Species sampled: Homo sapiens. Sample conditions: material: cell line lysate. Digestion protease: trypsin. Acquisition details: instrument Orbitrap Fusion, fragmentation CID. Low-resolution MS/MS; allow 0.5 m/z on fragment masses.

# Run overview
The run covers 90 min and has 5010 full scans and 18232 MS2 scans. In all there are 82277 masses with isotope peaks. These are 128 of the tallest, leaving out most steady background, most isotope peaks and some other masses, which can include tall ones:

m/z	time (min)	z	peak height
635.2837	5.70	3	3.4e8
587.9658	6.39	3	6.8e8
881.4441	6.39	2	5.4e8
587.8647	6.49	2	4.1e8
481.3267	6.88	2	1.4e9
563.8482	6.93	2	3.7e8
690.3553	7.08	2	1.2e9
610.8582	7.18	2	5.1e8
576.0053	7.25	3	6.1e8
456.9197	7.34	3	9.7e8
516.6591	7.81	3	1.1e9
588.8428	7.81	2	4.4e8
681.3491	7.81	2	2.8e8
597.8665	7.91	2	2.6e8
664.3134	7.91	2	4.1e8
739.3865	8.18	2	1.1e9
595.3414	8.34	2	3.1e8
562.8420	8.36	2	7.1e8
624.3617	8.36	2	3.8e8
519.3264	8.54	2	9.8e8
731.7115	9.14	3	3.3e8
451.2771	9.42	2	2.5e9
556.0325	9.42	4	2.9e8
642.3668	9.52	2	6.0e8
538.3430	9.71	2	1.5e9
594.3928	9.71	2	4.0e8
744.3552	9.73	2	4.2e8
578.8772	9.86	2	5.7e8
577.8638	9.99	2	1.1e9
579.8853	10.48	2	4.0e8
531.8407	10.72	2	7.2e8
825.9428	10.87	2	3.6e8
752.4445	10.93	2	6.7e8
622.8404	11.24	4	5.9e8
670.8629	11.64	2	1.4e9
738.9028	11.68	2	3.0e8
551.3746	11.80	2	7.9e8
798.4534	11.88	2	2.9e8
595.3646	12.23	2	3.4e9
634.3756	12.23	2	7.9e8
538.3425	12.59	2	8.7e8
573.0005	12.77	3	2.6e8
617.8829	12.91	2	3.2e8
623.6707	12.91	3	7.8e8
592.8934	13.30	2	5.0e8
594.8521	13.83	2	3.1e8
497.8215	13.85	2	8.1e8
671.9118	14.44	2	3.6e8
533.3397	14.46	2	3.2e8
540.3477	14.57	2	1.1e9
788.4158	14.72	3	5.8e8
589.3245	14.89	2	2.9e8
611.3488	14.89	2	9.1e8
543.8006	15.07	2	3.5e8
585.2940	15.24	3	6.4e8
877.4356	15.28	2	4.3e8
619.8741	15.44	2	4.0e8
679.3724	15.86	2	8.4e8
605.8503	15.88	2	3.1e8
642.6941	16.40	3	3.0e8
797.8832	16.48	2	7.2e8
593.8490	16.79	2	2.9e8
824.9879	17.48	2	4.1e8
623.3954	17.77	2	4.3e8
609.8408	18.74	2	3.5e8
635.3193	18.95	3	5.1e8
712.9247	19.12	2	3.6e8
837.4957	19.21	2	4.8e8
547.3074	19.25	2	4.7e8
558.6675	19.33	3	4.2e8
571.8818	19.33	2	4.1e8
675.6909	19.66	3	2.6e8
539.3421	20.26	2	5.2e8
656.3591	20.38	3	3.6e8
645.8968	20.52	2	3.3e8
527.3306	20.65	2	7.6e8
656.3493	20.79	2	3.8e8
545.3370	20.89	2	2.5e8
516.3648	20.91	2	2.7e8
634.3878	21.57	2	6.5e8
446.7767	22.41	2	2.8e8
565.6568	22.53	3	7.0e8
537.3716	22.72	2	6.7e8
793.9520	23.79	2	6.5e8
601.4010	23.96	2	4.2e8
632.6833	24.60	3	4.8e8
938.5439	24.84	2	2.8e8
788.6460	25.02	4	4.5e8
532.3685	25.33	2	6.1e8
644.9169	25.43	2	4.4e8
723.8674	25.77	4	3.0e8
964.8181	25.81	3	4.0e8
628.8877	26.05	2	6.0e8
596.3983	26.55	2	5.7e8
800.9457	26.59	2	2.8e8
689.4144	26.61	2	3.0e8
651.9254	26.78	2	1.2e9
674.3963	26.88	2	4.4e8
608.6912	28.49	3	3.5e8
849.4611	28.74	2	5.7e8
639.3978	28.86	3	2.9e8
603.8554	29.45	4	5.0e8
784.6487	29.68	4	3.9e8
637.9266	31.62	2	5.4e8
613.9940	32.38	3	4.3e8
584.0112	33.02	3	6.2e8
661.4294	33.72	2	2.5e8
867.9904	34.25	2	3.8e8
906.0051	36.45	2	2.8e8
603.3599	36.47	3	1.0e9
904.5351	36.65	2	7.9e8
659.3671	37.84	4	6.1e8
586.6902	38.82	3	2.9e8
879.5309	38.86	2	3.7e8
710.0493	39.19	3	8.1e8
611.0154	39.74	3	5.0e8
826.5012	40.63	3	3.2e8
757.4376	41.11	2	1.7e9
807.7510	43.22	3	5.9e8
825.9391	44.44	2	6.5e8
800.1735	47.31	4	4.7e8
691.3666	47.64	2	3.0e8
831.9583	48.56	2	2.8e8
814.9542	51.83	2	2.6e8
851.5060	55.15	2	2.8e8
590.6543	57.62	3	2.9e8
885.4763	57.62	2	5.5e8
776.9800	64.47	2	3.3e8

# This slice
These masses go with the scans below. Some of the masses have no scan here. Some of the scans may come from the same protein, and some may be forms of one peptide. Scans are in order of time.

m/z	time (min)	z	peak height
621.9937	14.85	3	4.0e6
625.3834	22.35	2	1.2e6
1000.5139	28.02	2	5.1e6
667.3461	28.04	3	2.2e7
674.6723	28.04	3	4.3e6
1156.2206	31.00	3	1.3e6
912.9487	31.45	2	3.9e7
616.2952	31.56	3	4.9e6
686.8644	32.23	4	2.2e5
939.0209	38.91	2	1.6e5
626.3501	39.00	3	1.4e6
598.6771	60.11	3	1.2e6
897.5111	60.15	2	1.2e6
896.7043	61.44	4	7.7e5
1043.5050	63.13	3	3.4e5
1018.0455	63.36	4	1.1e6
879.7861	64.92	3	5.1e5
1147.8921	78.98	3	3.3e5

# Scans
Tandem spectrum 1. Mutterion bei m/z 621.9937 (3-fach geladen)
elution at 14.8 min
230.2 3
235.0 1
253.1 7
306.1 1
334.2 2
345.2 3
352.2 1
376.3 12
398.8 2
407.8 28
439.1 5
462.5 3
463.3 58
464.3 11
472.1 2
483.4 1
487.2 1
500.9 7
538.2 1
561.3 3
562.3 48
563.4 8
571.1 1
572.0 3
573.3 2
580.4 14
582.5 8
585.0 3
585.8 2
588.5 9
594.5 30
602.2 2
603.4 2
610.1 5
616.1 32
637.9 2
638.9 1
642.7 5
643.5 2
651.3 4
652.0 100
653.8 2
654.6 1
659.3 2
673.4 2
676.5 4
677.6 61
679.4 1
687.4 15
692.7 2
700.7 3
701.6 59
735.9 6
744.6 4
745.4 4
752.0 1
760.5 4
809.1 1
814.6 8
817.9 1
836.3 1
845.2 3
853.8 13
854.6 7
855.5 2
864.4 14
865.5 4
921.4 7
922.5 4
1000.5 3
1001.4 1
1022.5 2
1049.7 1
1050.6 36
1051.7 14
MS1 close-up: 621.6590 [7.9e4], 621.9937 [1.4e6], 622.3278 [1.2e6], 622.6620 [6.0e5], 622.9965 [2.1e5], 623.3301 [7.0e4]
Fragment ions:
345.2,b1
376.3,y1
407.8,y5++
463.3,y2
464.3,y2 isotope
500.9,y7++
562.3,y3
563.4,y3 isotope
582.5,y8++
588.5,b3
594.5,b8++
616.1,precursor-H2O+++
652.0,b9++
677.6,y4
701.6,b10++ or b4
760.5,y11++
814.6,y5
864.4,b5
865.5,b5 isotope
921.4,b6
922.5,b6 isotope
1000.5,y7
1001.4,y7 isotope
1050.6,b7
1051.7,b7 isotope
Proposed peptides:
#1 [TMT6plex]-DGWLYGEHDVSK[TMT6plex], 99%

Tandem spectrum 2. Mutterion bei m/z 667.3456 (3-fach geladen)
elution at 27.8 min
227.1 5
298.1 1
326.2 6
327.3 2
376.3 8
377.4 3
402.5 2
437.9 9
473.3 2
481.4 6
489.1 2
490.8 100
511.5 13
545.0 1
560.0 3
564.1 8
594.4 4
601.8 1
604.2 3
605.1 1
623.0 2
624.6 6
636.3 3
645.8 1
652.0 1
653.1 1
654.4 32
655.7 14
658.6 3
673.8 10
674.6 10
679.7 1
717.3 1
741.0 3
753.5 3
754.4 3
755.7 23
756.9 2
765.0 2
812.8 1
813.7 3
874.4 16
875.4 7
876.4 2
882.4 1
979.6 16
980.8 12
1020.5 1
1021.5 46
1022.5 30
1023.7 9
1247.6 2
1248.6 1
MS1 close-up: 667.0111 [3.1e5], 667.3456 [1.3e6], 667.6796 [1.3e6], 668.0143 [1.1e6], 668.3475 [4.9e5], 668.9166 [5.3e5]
Fragment ions:
376.3,y1
437.9,b6++
473.3,y2-H2O
481.4,y6-H2O++
490.8,y6++
511.5,b7++
560.0,b8++
564.1,y7++
636.3,y3-H2O
654.4,y3
673.8,b10++
753.5,y4
755.7,b11++
874.4,b6
875.4,b6 isotope
882.4,y5
979.6,y6
980.8,y6 isotope
1021.5,b7
1022.5,b7 isotope
1247.6,b9
1248.6,b9 isotope
Proposed peptides:
#1 [TMT6plex]-LGC[Carbamidomethyl]QDAFPEVYDK[TMT6plex], 99%

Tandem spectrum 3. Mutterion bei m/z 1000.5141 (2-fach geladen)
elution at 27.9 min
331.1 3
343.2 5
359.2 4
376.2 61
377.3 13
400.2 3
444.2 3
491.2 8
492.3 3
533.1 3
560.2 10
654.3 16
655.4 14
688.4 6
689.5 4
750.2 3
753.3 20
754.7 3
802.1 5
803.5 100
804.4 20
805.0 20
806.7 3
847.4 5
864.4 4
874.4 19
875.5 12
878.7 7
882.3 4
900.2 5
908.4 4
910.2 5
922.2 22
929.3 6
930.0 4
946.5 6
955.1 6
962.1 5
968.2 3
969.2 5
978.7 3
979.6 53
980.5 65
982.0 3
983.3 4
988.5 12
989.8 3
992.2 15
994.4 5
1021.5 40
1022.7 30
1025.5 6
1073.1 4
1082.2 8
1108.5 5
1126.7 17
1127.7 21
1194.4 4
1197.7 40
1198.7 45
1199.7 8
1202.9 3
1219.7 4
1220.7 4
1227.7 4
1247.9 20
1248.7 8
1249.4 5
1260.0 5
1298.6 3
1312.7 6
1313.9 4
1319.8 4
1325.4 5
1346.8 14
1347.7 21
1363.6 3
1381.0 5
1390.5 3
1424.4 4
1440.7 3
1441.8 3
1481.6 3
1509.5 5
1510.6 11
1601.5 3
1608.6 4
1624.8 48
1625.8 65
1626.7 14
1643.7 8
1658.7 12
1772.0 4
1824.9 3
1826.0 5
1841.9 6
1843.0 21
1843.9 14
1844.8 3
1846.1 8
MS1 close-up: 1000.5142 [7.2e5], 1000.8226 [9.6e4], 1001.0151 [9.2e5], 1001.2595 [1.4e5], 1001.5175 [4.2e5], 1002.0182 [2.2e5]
Same neutral mass as scan 2, at another charge and at about the same time. Recurring here: scan 2's b6, b7, y1, y3, y4 and y6.
Fragment ions:
343.2,b1
359.2,y1-NH3
376.2,y1
377.3,y1 isotope
400.2,b2
491.2,y2
492.3,y2 isotope
560.2,b3
654.3,y3
688.4,b4
753.3,y4
803.5,b5
804.4,b5 isotope
864.4,y5-H2O
874.4,b6
875.5,b6 isotope
979.6,y6
1021.5,b7
1022.7,b7 isotope
1108.5,y7-H2O
1126.7,y7
1197.7,y8
1312.7,y9
1346.8,b10
1440.7,y10
1441.8,y10 isotope
1624.8,b12
Proposed peptides:
#1 [TMT6plex]-LGC[Carbamidomethyl]QDAFPEVYDK[TMT6plex], 99%

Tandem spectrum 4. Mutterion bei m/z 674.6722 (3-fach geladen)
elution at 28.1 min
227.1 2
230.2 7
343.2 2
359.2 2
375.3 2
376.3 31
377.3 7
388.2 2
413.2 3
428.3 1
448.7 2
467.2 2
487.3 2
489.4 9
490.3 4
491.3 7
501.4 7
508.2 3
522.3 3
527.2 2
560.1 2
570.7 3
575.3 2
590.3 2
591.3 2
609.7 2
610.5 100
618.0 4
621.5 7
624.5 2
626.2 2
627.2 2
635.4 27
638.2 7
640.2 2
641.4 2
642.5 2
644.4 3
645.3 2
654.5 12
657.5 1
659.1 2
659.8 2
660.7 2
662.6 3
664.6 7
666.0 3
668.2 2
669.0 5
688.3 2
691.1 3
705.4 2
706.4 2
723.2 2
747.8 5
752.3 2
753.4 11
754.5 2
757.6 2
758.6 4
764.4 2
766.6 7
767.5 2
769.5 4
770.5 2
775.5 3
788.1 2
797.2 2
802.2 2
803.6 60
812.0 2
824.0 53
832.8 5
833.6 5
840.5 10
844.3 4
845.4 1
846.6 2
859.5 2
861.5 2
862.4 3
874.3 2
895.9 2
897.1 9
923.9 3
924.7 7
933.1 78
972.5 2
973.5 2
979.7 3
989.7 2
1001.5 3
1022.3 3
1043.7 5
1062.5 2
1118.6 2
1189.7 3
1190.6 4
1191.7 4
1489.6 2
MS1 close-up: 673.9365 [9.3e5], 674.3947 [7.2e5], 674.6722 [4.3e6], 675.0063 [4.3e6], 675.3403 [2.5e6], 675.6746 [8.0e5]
Relative to scan 2, this peptide measures about 21.98 Da heavier. Shared peaks include that scan's y1, y3 and y4. Shifted by that mass, divided by the ion's charge: that scan's b11++ to 766.6, y6 to 1001.5, y6++ to 501.4.
Fragment ions:
343.2,b1
376.3,y1
491.3,y2
501.4,y6++
610.5,y8++
635.4,b9++
654.5,y3
753.4,y4
754.5,y4 isotope
766.6,b11++
803.6,b5
812.0,y11++
824.0,b12++
840.5,y12++
1001.5,y6
Proposed peptides:
#1 [TMT6plex]-LGC[Carbamidomethyl]QDAFPEVYDK[TMT6plex] and a sodium ion in place of a proton (+21.982 Da), position not fixed by the fragments, 90%

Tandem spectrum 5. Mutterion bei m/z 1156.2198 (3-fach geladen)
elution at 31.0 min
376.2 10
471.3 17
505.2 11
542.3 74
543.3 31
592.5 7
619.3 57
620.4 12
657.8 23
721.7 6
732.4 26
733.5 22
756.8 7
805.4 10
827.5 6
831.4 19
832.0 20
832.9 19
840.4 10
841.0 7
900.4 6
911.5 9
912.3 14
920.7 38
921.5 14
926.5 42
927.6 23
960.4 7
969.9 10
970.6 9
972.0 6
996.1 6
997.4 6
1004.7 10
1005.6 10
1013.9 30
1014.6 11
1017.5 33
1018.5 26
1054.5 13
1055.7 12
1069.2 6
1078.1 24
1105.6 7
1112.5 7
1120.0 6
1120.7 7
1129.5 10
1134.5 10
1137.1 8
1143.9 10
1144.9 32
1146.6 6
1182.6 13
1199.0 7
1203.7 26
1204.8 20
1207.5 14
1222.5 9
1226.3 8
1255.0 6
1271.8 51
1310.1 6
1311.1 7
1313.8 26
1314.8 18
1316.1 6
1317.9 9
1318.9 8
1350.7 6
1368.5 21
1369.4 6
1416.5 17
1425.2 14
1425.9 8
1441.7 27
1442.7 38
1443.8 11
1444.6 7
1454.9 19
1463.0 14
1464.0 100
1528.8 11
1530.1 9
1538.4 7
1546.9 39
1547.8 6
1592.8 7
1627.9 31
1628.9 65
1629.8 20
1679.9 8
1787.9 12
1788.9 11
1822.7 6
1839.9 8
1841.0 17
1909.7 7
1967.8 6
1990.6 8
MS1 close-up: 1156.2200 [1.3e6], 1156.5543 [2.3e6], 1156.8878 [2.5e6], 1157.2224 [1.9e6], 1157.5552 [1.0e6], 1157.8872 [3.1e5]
Fragment ions:
376.2,y1
471.3,b2
505.2,y2
542.3,b3
543.3,b3 isotope
619.3,y3
620.4,y3 isotope
732.4,y4
805.4,b13-H2O++
827.5,b6
831.4,y5 or y13-H2O++
840.4,y13++
911.5,y14-H2O++
920.7,y14++
926.5,b7
927.6,b7 isotope
960.4,y6
969.9,y15++
1013.9,y16++
1017.5,y7
1018.5,y7 isotope
1054.5,b8
1129.5,y8-NH3
1134.5,y18-NH3++ or y18-H2O++
1146.6,y8
1182.6,b9
1203.7,y9
1204.8,y9 isotope
1207.5,y19++
1368.5,b23++
1441.7,b11
1463.0,y24++
1528.8,b12
1592.8,y12
1627.9,b13
1679.9,y13
1787.9,b14
1788.9,b14 isotope
1822.7,y14-NH3
1839.9,y14
Proposed peptides:
#1 [TMT6plex]-QLAPGMVQQMQSVC[Carbamidomethyl]SDC[Carbamidomethyl]NGEGEVINEK[TMT6plex], 99%

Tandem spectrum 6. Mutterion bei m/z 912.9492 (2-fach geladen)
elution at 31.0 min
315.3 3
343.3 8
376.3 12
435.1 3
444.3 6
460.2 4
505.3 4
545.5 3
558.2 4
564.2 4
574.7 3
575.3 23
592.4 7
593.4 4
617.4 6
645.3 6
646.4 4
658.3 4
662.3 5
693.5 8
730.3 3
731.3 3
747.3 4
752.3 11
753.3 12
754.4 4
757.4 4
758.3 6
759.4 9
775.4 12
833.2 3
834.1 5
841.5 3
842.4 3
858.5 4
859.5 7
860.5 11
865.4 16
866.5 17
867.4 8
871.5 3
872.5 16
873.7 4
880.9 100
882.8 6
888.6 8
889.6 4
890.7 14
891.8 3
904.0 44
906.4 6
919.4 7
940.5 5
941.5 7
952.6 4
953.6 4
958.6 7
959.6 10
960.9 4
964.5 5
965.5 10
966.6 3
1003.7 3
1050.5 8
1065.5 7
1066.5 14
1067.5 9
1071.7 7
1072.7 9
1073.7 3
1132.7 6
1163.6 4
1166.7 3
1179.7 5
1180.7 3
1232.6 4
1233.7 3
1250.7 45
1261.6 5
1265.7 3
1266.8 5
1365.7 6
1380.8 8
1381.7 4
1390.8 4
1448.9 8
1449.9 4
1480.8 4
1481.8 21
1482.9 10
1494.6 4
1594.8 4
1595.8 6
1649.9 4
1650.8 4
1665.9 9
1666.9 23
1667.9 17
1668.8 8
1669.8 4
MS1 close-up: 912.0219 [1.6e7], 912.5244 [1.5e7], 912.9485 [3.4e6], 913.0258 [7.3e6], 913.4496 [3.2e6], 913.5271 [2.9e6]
Fragment ions:
575.3,b3
662.3,b4
693.5,y5
757.4,b5-H2O
775.4,b5
888.6,b6-H2O
889.6,b6-H2O isotope
904.0,precursor-H2O++
906.4,b6
919.4,y7
1003.7,b7
1050.5,y8
1132.7,b8
1163.6,y9
1232.6,y10-H2O
1250.7,y10
1261.6,b9
1365.7,y11
1390.8,b10
1494.6,y12
Proposed peptides:
#1 [TMT6plex]-TEDSLMPEEEFLR, 99%

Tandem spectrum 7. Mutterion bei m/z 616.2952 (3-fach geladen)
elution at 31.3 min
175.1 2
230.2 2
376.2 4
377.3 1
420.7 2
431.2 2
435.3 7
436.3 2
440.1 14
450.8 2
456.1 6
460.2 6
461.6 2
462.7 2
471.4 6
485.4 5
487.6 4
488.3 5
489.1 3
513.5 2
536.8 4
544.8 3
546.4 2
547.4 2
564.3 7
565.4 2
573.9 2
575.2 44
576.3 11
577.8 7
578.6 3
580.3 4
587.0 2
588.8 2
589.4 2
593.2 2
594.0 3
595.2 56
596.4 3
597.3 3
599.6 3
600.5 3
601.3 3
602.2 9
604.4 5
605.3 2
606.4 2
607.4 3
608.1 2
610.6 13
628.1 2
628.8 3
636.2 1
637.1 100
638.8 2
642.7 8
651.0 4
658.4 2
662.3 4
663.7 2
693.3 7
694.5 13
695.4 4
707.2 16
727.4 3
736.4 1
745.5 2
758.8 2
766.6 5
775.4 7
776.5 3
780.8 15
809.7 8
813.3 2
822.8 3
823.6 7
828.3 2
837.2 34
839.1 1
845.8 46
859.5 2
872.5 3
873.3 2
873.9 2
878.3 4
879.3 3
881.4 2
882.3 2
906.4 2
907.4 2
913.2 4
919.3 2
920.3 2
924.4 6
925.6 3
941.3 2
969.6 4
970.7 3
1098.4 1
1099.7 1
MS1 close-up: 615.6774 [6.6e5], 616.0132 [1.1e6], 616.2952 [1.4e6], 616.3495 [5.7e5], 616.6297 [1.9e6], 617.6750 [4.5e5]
Against scan 6, this peptide measures about 21.98 Da heavier. Shared peaks include scan 6's b3, b4, b5, b6 and y5.
Fragment ions:
435.3,y3
436.3,y3 isotope
460.2,b2
471.4,y7++
536.8,y8++
564.3,y4
565.4,y4 isotope
575.2,b3
576.3,b3 isotope
577.8,b8++
610.6,precursor-H2O+++
637.1,y10++
662.3,b4
693.3,y5
694.5,y11++
707.2,b10++
775.4,b5
776.5,b5 isotope
780.8,b11++
837.2,b12++
906.4,b6
Proposed peptides:
#1 [TMT6plex]-TEDSLMPEEEFLR, carrying a sodium ion in place of a proton (+21.982 Da) at an undetermined site, 90%

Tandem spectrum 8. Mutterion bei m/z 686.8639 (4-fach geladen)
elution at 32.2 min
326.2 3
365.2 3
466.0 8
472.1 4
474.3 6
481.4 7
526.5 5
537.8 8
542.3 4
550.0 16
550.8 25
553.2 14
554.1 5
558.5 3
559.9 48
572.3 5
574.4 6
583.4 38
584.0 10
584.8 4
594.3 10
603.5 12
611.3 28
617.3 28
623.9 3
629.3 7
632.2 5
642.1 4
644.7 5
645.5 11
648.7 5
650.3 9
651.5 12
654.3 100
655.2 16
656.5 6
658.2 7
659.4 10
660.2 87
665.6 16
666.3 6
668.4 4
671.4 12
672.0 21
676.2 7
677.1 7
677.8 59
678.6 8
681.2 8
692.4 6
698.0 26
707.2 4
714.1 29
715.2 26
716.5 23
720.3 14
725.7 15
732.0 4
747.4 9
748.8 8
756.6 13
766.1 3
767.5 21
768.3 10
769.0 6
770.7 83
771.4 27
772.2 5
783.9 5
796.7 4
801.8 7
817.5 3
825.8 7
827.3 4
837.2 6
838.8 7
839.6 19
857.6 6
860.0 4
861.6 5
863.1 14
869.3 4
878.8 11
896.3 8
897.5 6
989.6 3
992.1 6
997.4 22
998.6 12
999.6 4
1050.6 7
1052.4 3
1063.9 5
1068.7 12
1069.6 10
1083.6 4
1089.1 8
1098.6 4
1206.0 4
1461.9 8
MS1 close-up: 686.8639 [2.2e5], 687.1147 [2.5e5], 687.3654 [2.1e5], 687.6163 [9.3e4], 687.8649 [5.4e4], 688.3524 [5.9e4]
Fragment ions:
466.0,y4
553.2,y5
554.1,y5 isotope
559.9,b13+++
583.4,b14+++
594.3,y11-H2O++
603.5,y11++
617.3,b15+++
654.3,y6
655.2,y6 isotope
660.2,y12++ or b16+++
698.0,b17+++
714.1,b11++
767.5,y7
768.3,y7 isotope
770.7,b12++
896.3,y8
897.5,y8 isotope
989.6,b16++
997.4,y9
998.6,y9 isotope
1068.7,y10
1069.6,y10 isotope
Proposed peptides:
#1 [TMT6plex]-GSILDAMRPQQLHATEITSSGFR, 99%

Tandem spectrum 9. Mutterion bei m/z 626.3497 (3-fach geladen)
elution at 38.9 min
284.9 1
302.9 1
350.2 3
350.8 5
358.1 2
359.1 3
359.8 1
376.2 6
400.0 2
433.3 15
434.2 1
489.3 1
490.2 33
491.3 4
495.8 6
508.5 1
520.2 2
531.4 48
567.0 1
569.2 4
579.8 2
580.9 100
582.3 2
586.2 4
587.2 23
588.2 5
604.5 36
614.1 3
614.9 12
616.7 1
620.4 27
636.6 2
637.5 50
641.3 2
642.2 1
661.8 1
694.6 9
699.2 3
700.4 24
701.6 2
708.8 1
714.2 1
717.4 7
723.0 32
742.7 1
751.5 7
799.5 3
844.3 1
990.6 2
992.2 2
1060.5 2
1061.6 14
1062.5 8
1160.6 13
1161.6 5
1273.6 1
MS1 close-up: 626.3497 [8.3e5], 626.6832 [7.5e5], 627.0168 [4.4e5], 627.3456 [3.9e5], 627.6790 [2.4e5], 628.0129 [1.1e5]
Fragment ions:
358.1,b1
376.2,y1
433.3,y2
434.2,y2 isotope
490.2,y3
491.3,y3 isotope
495.8,b6++
531.4,b7++
580.9,b8++
586.2,y4-H2O
587.2,y4-NH3
588.2,y4-NH3 isotope
604.5,y4
620.4,precursor-H2O+++
637.5,b9++
641.3,b3
642.2,b3 isotope
694.6,b10++
700.4,y5-NH3 or a4
717.4,y5
723.0,b11++
799.5,y6-NH3
1061.6,b7
1062.5,b7 isotope
1160.6,b8
1161.6,b8 isotope
Proposed peptides:
#1 [TMT6plex]-QPWSDFAVLNGGK[TMT6plex], 99%

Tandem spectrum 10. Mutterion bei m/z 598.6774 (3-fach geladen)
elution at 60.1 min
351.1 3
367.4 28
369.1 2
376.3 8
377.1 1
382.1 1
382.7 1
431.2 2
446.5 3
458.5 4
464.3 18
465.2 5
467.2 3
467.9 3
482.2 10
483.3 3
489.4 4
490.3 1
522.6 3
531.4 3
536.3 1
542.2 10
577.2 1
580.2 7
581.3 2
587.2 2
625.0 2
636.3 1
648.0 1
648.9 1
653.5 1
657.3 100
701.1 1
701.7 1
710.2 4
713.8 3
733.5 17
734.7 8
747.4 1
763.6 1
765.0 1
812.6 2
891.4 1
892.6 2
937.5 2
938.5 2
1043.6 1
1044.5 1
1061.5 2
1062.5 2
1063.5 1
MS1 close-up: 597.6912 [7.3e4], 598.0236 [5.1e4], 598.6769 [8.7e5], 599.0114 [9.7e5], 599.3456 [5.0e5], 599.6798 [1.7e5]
Fragment ions:
351.1,b4-H2O
367.4,y4++
376.3,y1
377.1,y1 isotope
464.3,b5-H2O
465.2,b5-H2O isotope
467.2,b9++
482.2,b5
483.3,b5 isotope
489.4,y2
490.3,y2 isotope
531.4,b10++
657.3,y9++
733.5,y4
734.7,y4 isotope
1061.5,b10
Proposed peptides:
#1 [Acetyl]-GAPTLPPAWQPFLK[TMT6plex], 99%

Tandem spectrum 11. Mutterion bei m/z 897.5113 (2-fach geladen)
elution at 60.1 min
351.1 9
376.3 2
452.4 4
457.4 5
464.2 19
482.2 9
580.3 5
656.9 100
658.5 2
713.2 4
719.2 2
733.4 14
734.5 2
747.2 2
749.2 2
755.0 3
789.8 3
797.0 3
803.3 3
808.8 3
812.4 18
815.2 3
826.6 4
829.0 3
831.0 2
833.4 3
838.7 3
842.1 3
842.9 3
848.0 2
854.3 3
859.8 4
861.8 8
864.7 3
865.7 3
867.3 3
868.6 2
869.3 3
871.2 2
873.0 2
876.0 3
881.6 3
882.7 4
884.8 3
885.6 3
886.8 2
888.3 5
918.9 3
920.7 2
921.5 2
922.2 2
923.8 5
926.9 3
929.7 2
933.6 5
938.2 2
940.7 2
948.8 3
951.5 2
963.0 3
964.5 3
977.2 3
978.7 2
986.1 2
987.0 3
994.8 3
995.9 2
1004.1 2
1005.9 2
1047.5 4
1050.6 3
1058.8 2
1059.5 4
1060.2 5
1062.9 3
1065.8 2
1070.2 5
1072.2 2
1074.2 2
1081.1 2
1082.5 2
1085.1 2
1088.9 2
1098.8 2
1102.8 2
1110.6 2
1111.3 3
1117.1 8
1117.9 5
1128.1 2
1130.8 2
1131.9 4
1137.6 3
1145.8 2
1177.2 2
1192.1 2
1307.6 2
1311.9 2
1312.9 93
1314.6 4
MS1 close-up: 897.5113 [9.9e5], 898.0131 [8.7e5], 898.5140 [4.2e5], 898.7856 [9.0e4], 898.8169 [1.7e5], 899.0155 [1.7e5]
Same neutral mass as scan 10, at another charge and at about the same time. Shared peaks include scan 10's b5, y1, y4 and y9++.
Fragment ions:
351.1,b4-H2O
376.3,y1
464.2,b5-H2O
482.2,b5
656.9,y9++
733.4,y4
734.5,y4 isotope
812.4,y12++
861.8,y5
933.6,b9
1047.5,y6
1312.9,y9
Proposed peptides:
#1 [Acetyl]-GAPTLPPAWQPFLK[TMT6plex], 98%

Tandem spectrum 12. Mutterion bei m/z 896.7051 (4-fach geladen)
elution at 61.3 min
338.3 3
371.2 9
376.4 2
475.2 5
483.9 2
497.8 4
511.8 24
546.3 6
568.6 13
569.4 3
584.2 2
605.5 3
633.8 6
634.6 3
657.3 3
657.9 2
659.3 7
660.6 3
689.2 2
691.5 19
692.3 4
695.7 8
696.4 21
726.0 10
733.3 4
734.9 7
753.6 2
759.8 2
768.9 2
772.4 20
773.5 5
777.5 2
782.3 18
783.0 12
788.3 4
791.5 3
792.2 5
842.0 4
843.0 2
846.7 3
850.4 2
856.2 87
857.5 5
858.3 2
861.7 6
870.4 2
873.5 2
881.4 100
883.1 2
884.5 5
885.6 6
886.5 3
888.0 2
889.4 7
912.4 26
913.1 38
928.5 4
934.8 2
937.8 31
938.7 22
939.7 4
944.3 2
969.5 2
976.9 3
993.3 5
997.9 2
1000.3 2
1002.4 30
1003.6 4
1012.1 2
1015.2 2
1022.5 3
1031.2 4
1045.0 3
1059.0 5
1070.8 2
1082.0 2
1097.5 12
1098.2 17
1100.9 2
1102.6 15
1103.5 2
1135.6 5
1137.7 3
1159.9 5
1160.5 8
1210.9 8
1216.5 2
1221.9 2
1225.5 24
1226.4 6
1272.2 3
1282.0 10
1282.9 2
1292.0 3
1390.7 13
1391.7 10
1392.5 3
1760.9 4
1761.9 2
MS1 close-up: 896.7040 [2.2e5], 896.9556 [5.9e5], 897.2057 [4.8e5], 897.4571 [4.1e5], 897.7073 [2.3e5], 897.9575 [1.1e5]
Fragment ions:
338.3,y2
475.2,y3
511.8,b7++
546.3,y4
568.6,b8++
633.8,b9++
657.3,b4
659.3,y5
691.5,b10++
695.7,y11++
726.0,b11-H2O++
772.4,b5
773.5,b5 isotope
782.3,y13++ or b12-H2O++
788.3,y6
791.5,b12++
856.2,b13++
881.4,y15++
885.6,b6
886.5,b6 isotope
889.4,y7
912.4,b14++
937.8,y16++
1002.4,y8
1003.6,y8 isotope
1022.5,b7
1097.5,b18++
1135.6,b8
1225.5,y21++
1282.0,y22++
1390.7,y11
1391.7,y11 isotope
1760.9,y15
1761.9,y15 isotope
Proposed peptides:
#1 [TMT6plex]-LAQDDLHIMDSLELPTGDPQYLTELAHYR, 99%

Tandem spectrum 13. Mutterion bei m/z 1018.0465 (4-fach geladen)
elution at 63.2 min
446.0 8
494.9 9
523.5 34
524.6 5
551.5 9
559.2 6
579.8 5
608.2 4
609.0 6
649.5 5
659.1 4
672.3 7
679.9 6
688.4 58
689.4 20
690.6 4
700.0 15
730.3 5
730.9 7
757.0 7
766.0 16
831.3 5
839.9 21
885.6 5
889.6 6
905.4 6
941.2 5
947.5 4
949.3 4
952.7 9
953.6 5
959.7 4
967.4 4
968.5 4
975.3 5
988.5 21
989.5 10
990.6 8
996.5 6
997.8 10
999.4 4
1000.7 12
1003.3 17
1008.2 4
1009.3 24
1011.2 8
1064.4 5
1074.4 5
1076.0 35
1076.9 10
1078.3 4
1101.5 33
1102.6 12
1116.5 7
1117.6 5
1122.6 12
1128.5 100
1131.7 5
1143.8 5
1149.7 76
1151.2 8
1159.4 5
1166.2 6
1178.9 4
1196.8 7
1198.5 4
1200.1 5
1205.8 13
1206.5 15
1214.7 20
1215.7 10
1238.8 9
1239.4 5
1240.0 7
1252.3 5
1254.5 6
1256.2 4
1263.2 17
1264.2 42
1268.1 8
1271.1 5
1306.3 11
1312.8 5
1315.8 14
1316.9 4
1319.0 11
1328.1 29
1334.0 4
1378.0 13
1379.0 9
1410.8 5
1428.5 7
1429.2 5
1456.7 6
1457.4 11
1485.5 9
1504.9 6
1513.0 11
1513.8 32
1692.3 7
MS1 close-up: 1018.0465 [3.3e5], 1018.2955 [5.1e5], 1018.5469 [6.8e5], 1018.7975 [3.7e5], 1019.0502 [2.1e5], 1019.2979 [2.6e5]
Fragment ions:
494.9,b7++
523.5,y5++
551.5,b8++
688.4,y4
689.4,y4 isotope
766.0,y10++
889.6,b6
952.7,y21+++
988.5,b7
989.5,b7 isotope
1011.2,y14++
1076.0,y15++
1101.5,b8
1102.6,b8 isotope
1205.8,y17++
1214.7,b9
1215.7,b9 isotope
1263.2,y18++
1315.8,b10
1316.9,b10 isotope
1378.0,y20++
1428.5,y21++
1513.0,b25++ or y10-H2O
Proposed peptides:
#1 [TMT6plex]-SNSQQDVILTTQDIFEDDIFATEAIK[TMT6plex]PSQK[TMT6plex], 99%

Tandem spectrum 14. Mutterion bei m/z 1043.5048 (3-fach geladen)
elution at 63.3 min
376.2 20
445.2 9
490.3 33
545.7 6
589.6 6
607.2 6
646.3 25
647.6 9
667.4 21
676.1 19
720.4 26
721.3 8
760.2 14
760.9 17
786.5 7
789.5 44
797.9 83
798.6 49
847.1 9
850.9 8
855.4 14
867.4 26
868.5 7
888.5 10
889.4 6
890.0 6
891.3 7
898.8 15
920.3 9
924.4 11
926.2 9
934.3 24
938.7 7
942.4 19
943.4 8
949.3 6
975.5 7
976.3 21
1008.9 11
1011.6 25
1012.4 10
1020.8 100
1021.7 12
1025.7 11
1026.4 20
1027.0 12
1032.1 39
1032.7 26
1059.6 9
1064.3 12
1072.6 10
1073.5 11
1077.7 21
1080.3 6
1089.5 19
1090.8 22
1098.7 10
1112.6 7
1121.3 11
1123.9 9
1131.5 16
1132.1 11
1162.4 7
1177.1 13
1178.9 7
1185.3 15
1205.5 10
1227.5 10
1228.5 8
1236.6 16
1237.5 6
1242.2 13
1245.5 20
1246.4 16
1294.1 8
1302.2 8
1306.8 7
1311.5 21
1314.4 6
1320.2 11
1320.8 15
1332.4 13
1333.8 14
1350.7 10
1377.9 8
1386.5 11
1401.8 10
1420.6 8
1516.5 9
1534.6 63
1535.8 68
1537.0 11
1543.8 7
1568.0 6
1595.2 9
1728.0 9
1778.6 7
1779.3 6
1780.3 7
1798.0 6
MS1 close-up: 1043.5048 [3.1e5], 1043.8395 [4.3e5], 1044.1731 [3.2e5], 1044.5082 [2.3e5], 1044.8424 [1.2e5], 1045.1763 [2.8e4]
Fragment ions:
376.2,y1
490.3,y2
607.2,b3
646.3,y4
720.4,b4
721.3,b4 isotope
797.9,y12++
855.4,y13++
867.4,b5
868.5,b5 isotope
888.5,y6
889.4,y6 isotope
898.8,y14++
924.4,b6
942.4,y15++
975.5,y7
1011.6,b16-H2O++ or b7
1020.8,b16++
1059.6,y17++
1077.7,b17++
1089.5,y8
1131.5,y19++
1185.3,b19++
1205.5,y20++
1227.5,b9-H2O
1228.5,b9-H2O isotope
1236.6,y9
1237.5,y9 isotope
1242.2,b20++
1245.5,b9
1246.4,b9 isotope
1320.2,b22++
1350.7,y10
1534.6,b12
Proposed peptides:
#1 [TMT6plex]-FDDIFGSSFSSDPFNFNSQNGVNK[TMT6plex], 99%

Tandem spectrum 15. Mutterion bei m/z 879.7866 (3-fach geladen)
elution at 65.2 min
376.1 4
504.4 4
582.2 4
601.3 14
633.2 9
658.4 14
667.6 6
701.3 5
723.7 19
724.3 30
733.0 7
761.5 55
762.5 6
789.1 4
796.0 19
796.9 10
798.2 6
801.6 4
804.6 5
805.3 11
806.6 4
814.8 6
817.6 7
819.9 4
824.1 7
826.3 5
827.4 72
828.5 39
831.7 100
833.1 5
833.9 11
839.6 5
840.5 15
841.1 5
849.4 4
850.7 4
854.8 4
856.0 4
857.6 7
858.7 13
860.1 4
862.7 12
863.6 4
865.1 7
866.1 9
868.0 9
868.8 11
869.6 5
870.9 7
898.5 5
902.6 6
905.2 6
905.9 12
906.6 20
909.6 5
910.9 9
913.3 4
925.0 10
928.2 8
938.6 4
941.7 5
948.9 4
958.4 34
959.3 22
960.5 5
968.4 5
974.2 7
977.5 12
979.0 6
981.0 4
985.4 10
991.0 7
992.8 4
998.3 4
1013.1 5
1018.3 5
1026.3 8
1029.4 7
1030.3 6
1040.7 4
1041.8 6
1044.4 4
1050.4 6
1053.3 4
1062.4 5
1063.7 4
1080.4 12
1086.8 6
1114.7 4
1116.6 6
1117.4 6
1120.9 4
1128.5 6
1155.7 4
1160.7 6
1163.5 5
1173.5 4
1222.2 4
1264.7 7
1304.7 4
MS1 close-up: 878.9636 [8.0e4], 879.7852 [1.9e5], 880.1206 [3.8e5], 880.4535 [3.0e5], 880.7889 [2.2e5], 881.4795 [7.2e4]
Fragment ions:
601.3,y5
724.3,b10-H2O++
761.5,b11++
796.0,b12-H2O++
805.3,b12++
827.4,y7
828.5,y7 isotope
831.7,b13-H2O++
840.5,b13++
905.9,b14++
958.4,y8
959.3,y8 isotope
977.5,b6
1029.4,y9
1116.6,y10
1163.5,b7
1173.5,y11
1264.7,b8
Proposed peptides:
#1 [TMT6plex]-LTYQEIWTSLGSAMPEPESLR, 99%

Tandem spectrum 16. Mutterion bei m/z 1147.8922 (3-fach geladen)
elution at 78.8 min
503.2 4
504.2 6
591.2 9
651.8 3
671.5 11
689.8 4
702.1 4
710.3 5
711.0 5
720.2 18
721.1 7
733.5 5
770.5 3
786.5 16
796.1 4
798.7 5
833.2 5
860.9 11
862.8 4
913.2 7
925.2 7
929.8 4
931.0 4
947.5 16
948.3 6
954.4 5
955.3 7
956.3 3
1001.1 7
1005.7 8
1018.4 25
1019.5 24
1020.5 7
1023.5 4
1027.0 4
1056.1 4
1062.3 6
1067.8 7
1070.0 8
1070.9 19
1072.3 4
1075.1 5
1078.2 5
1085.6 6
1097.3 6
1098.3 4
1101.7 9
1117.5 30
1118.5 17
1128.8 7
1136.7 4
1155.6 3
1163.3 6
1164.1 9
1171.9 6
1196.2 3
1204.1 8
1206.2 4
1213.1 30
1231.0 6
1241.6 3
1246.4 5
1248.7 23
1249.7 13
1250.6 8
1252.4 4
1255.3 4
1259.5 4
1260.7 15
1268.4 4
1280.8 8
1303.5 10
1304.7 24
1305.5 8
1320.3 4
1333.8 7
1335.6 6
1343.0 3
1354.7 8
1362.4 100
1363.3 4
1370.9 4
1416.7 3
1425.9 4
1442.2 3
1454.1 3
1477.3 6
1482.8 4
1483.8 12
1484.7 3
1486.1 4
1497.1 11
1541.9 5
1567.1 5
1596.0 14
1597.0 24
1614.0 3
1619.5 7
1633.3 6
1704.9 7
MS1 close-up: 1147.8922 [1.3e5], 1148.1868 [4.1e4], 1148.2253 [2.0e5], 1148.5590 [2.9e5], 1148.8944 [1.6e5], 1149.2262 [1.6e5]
Fragment ions:
503.2,b2
591.2,y5
671.5,b4
720.2,y6
721.1,y6 isotope
786.5,b5
947.5,y8
948.3,y8 isotope
954.4,b7
1018.4,y9
1101.7,b8
1117.5,y10
1118.5,y10 isotope
1213.1,b19++
1248.7,b9
1249.7,b9 isotope
1303.5,y11
1335.6,b10
1416.7,y12
1482.8,b11
1596.0,b12
Proposed peptides:
#1 [TMT6plex]-IC[Carbamidomethyl]PADPAFFSFINNSDLWVANIETGEER, 99%

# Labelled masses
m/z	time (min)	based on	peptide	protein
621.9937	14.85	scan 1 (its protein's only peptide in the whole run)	[TMT6plex]-DGWLYGEHDVSK[TMT6plex]	BAIAP2L1 (rests on one peptide)
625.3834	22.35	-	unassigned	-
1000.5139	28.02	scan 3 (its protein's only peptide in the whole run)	[TMT6plex]-LGC[Carbamidomethyl]QDAFPEVYDK[TMT6plex]	DHCR24 (rests on one peptide)
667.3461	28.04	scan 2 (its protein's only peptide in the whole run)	[TMT6plex]-LGC[Carbamidomethyl]QDAFPEVYDK[TMT6plex]	DHCR24 (rests on one peptide)
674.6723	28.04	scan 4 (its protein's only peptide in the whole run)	[TMT6plex]-LGC[Carbamidomethyl]QDAFPEVYDK[TMT6plex] and a sodium ion in place of a proton (+21.982 Da), position not fixed by the fragments	DHCR24 (rests on one peptide)
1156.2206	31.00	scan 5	[TMT6plex]-QLAPGMVQQMQSVC[Carbamidomethyl]SDC[Carbamidomethyl]NGEGEVINEK[TMT6plex]	DNAJA2
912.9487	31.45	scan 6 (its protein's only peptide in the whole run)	[TMT6plex]-TEDSLMPEEEFLR	SF3A1 (rests on one peptide)
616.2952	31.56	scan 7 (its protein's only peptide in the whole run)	[TMT6plex]-TEDSLMPEEEFLR plus a sodium ion in place of a proton (+21.982 Da), site not determined	SF3A1 (rests on one peptide)
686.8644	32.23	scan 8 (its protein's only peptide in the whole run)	[TMT6plex]-GSILDAMRPQQLHATEITSSGFR	VWA1 (rests on one peptide)
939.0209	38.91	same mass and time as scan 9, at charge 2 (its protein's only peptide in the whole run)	[TMT6plex]-QPWSDFAVLNGGK[TMT6plex]	APBB2 (rests on one peptide)
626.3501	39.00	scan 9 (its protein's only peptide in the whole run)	[TMT6plex]-QPWSDFAVLNGGK[TMT6plex]	APBB2 (rests on one peptide)
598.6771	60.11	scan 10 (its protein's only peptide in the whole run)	[Acetyl]-GAPTLPPAWQPFLK[TMT6plex]	BIRC5 (rests on one peptide)
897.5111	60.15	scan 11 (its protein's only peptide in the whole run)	[Acetyl]-GAPTLPPAWQPFLK[TMT6plex]	BIRC5 (rests on one peptide)
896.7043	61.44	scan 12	[TMT6plex]-LAQDDLHIMDSLELPTGDPQYLTELAHYR	MRPL4
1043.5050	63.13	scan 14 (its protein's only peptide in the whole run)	[TMT6plex]-FDDIFGSSFSSDPFNFNSQNGVNK[TMT6plex]	HIP1 (rests on one peptide)
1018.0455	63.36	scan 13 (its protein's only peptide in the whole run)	[TMT6plex]-SNSQQDVILTTQDIFEDDIFATEAIK[TMT6plex]PSQK[TMT6plex]	WASHC2A (rests on one peptide)
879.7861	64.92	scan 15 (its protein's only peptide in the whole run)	[TMT6plex]-LTYQEIWTSLGSAMPEPESLR	EFCAB14 (rests on one peptide)
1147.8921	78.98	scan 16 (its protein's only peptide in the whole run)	[TMT6plex]-IC[Carbamidomethyl]PADPAFFSFINNSDLWVANIETGEER	DPP9 (rests on one peptide)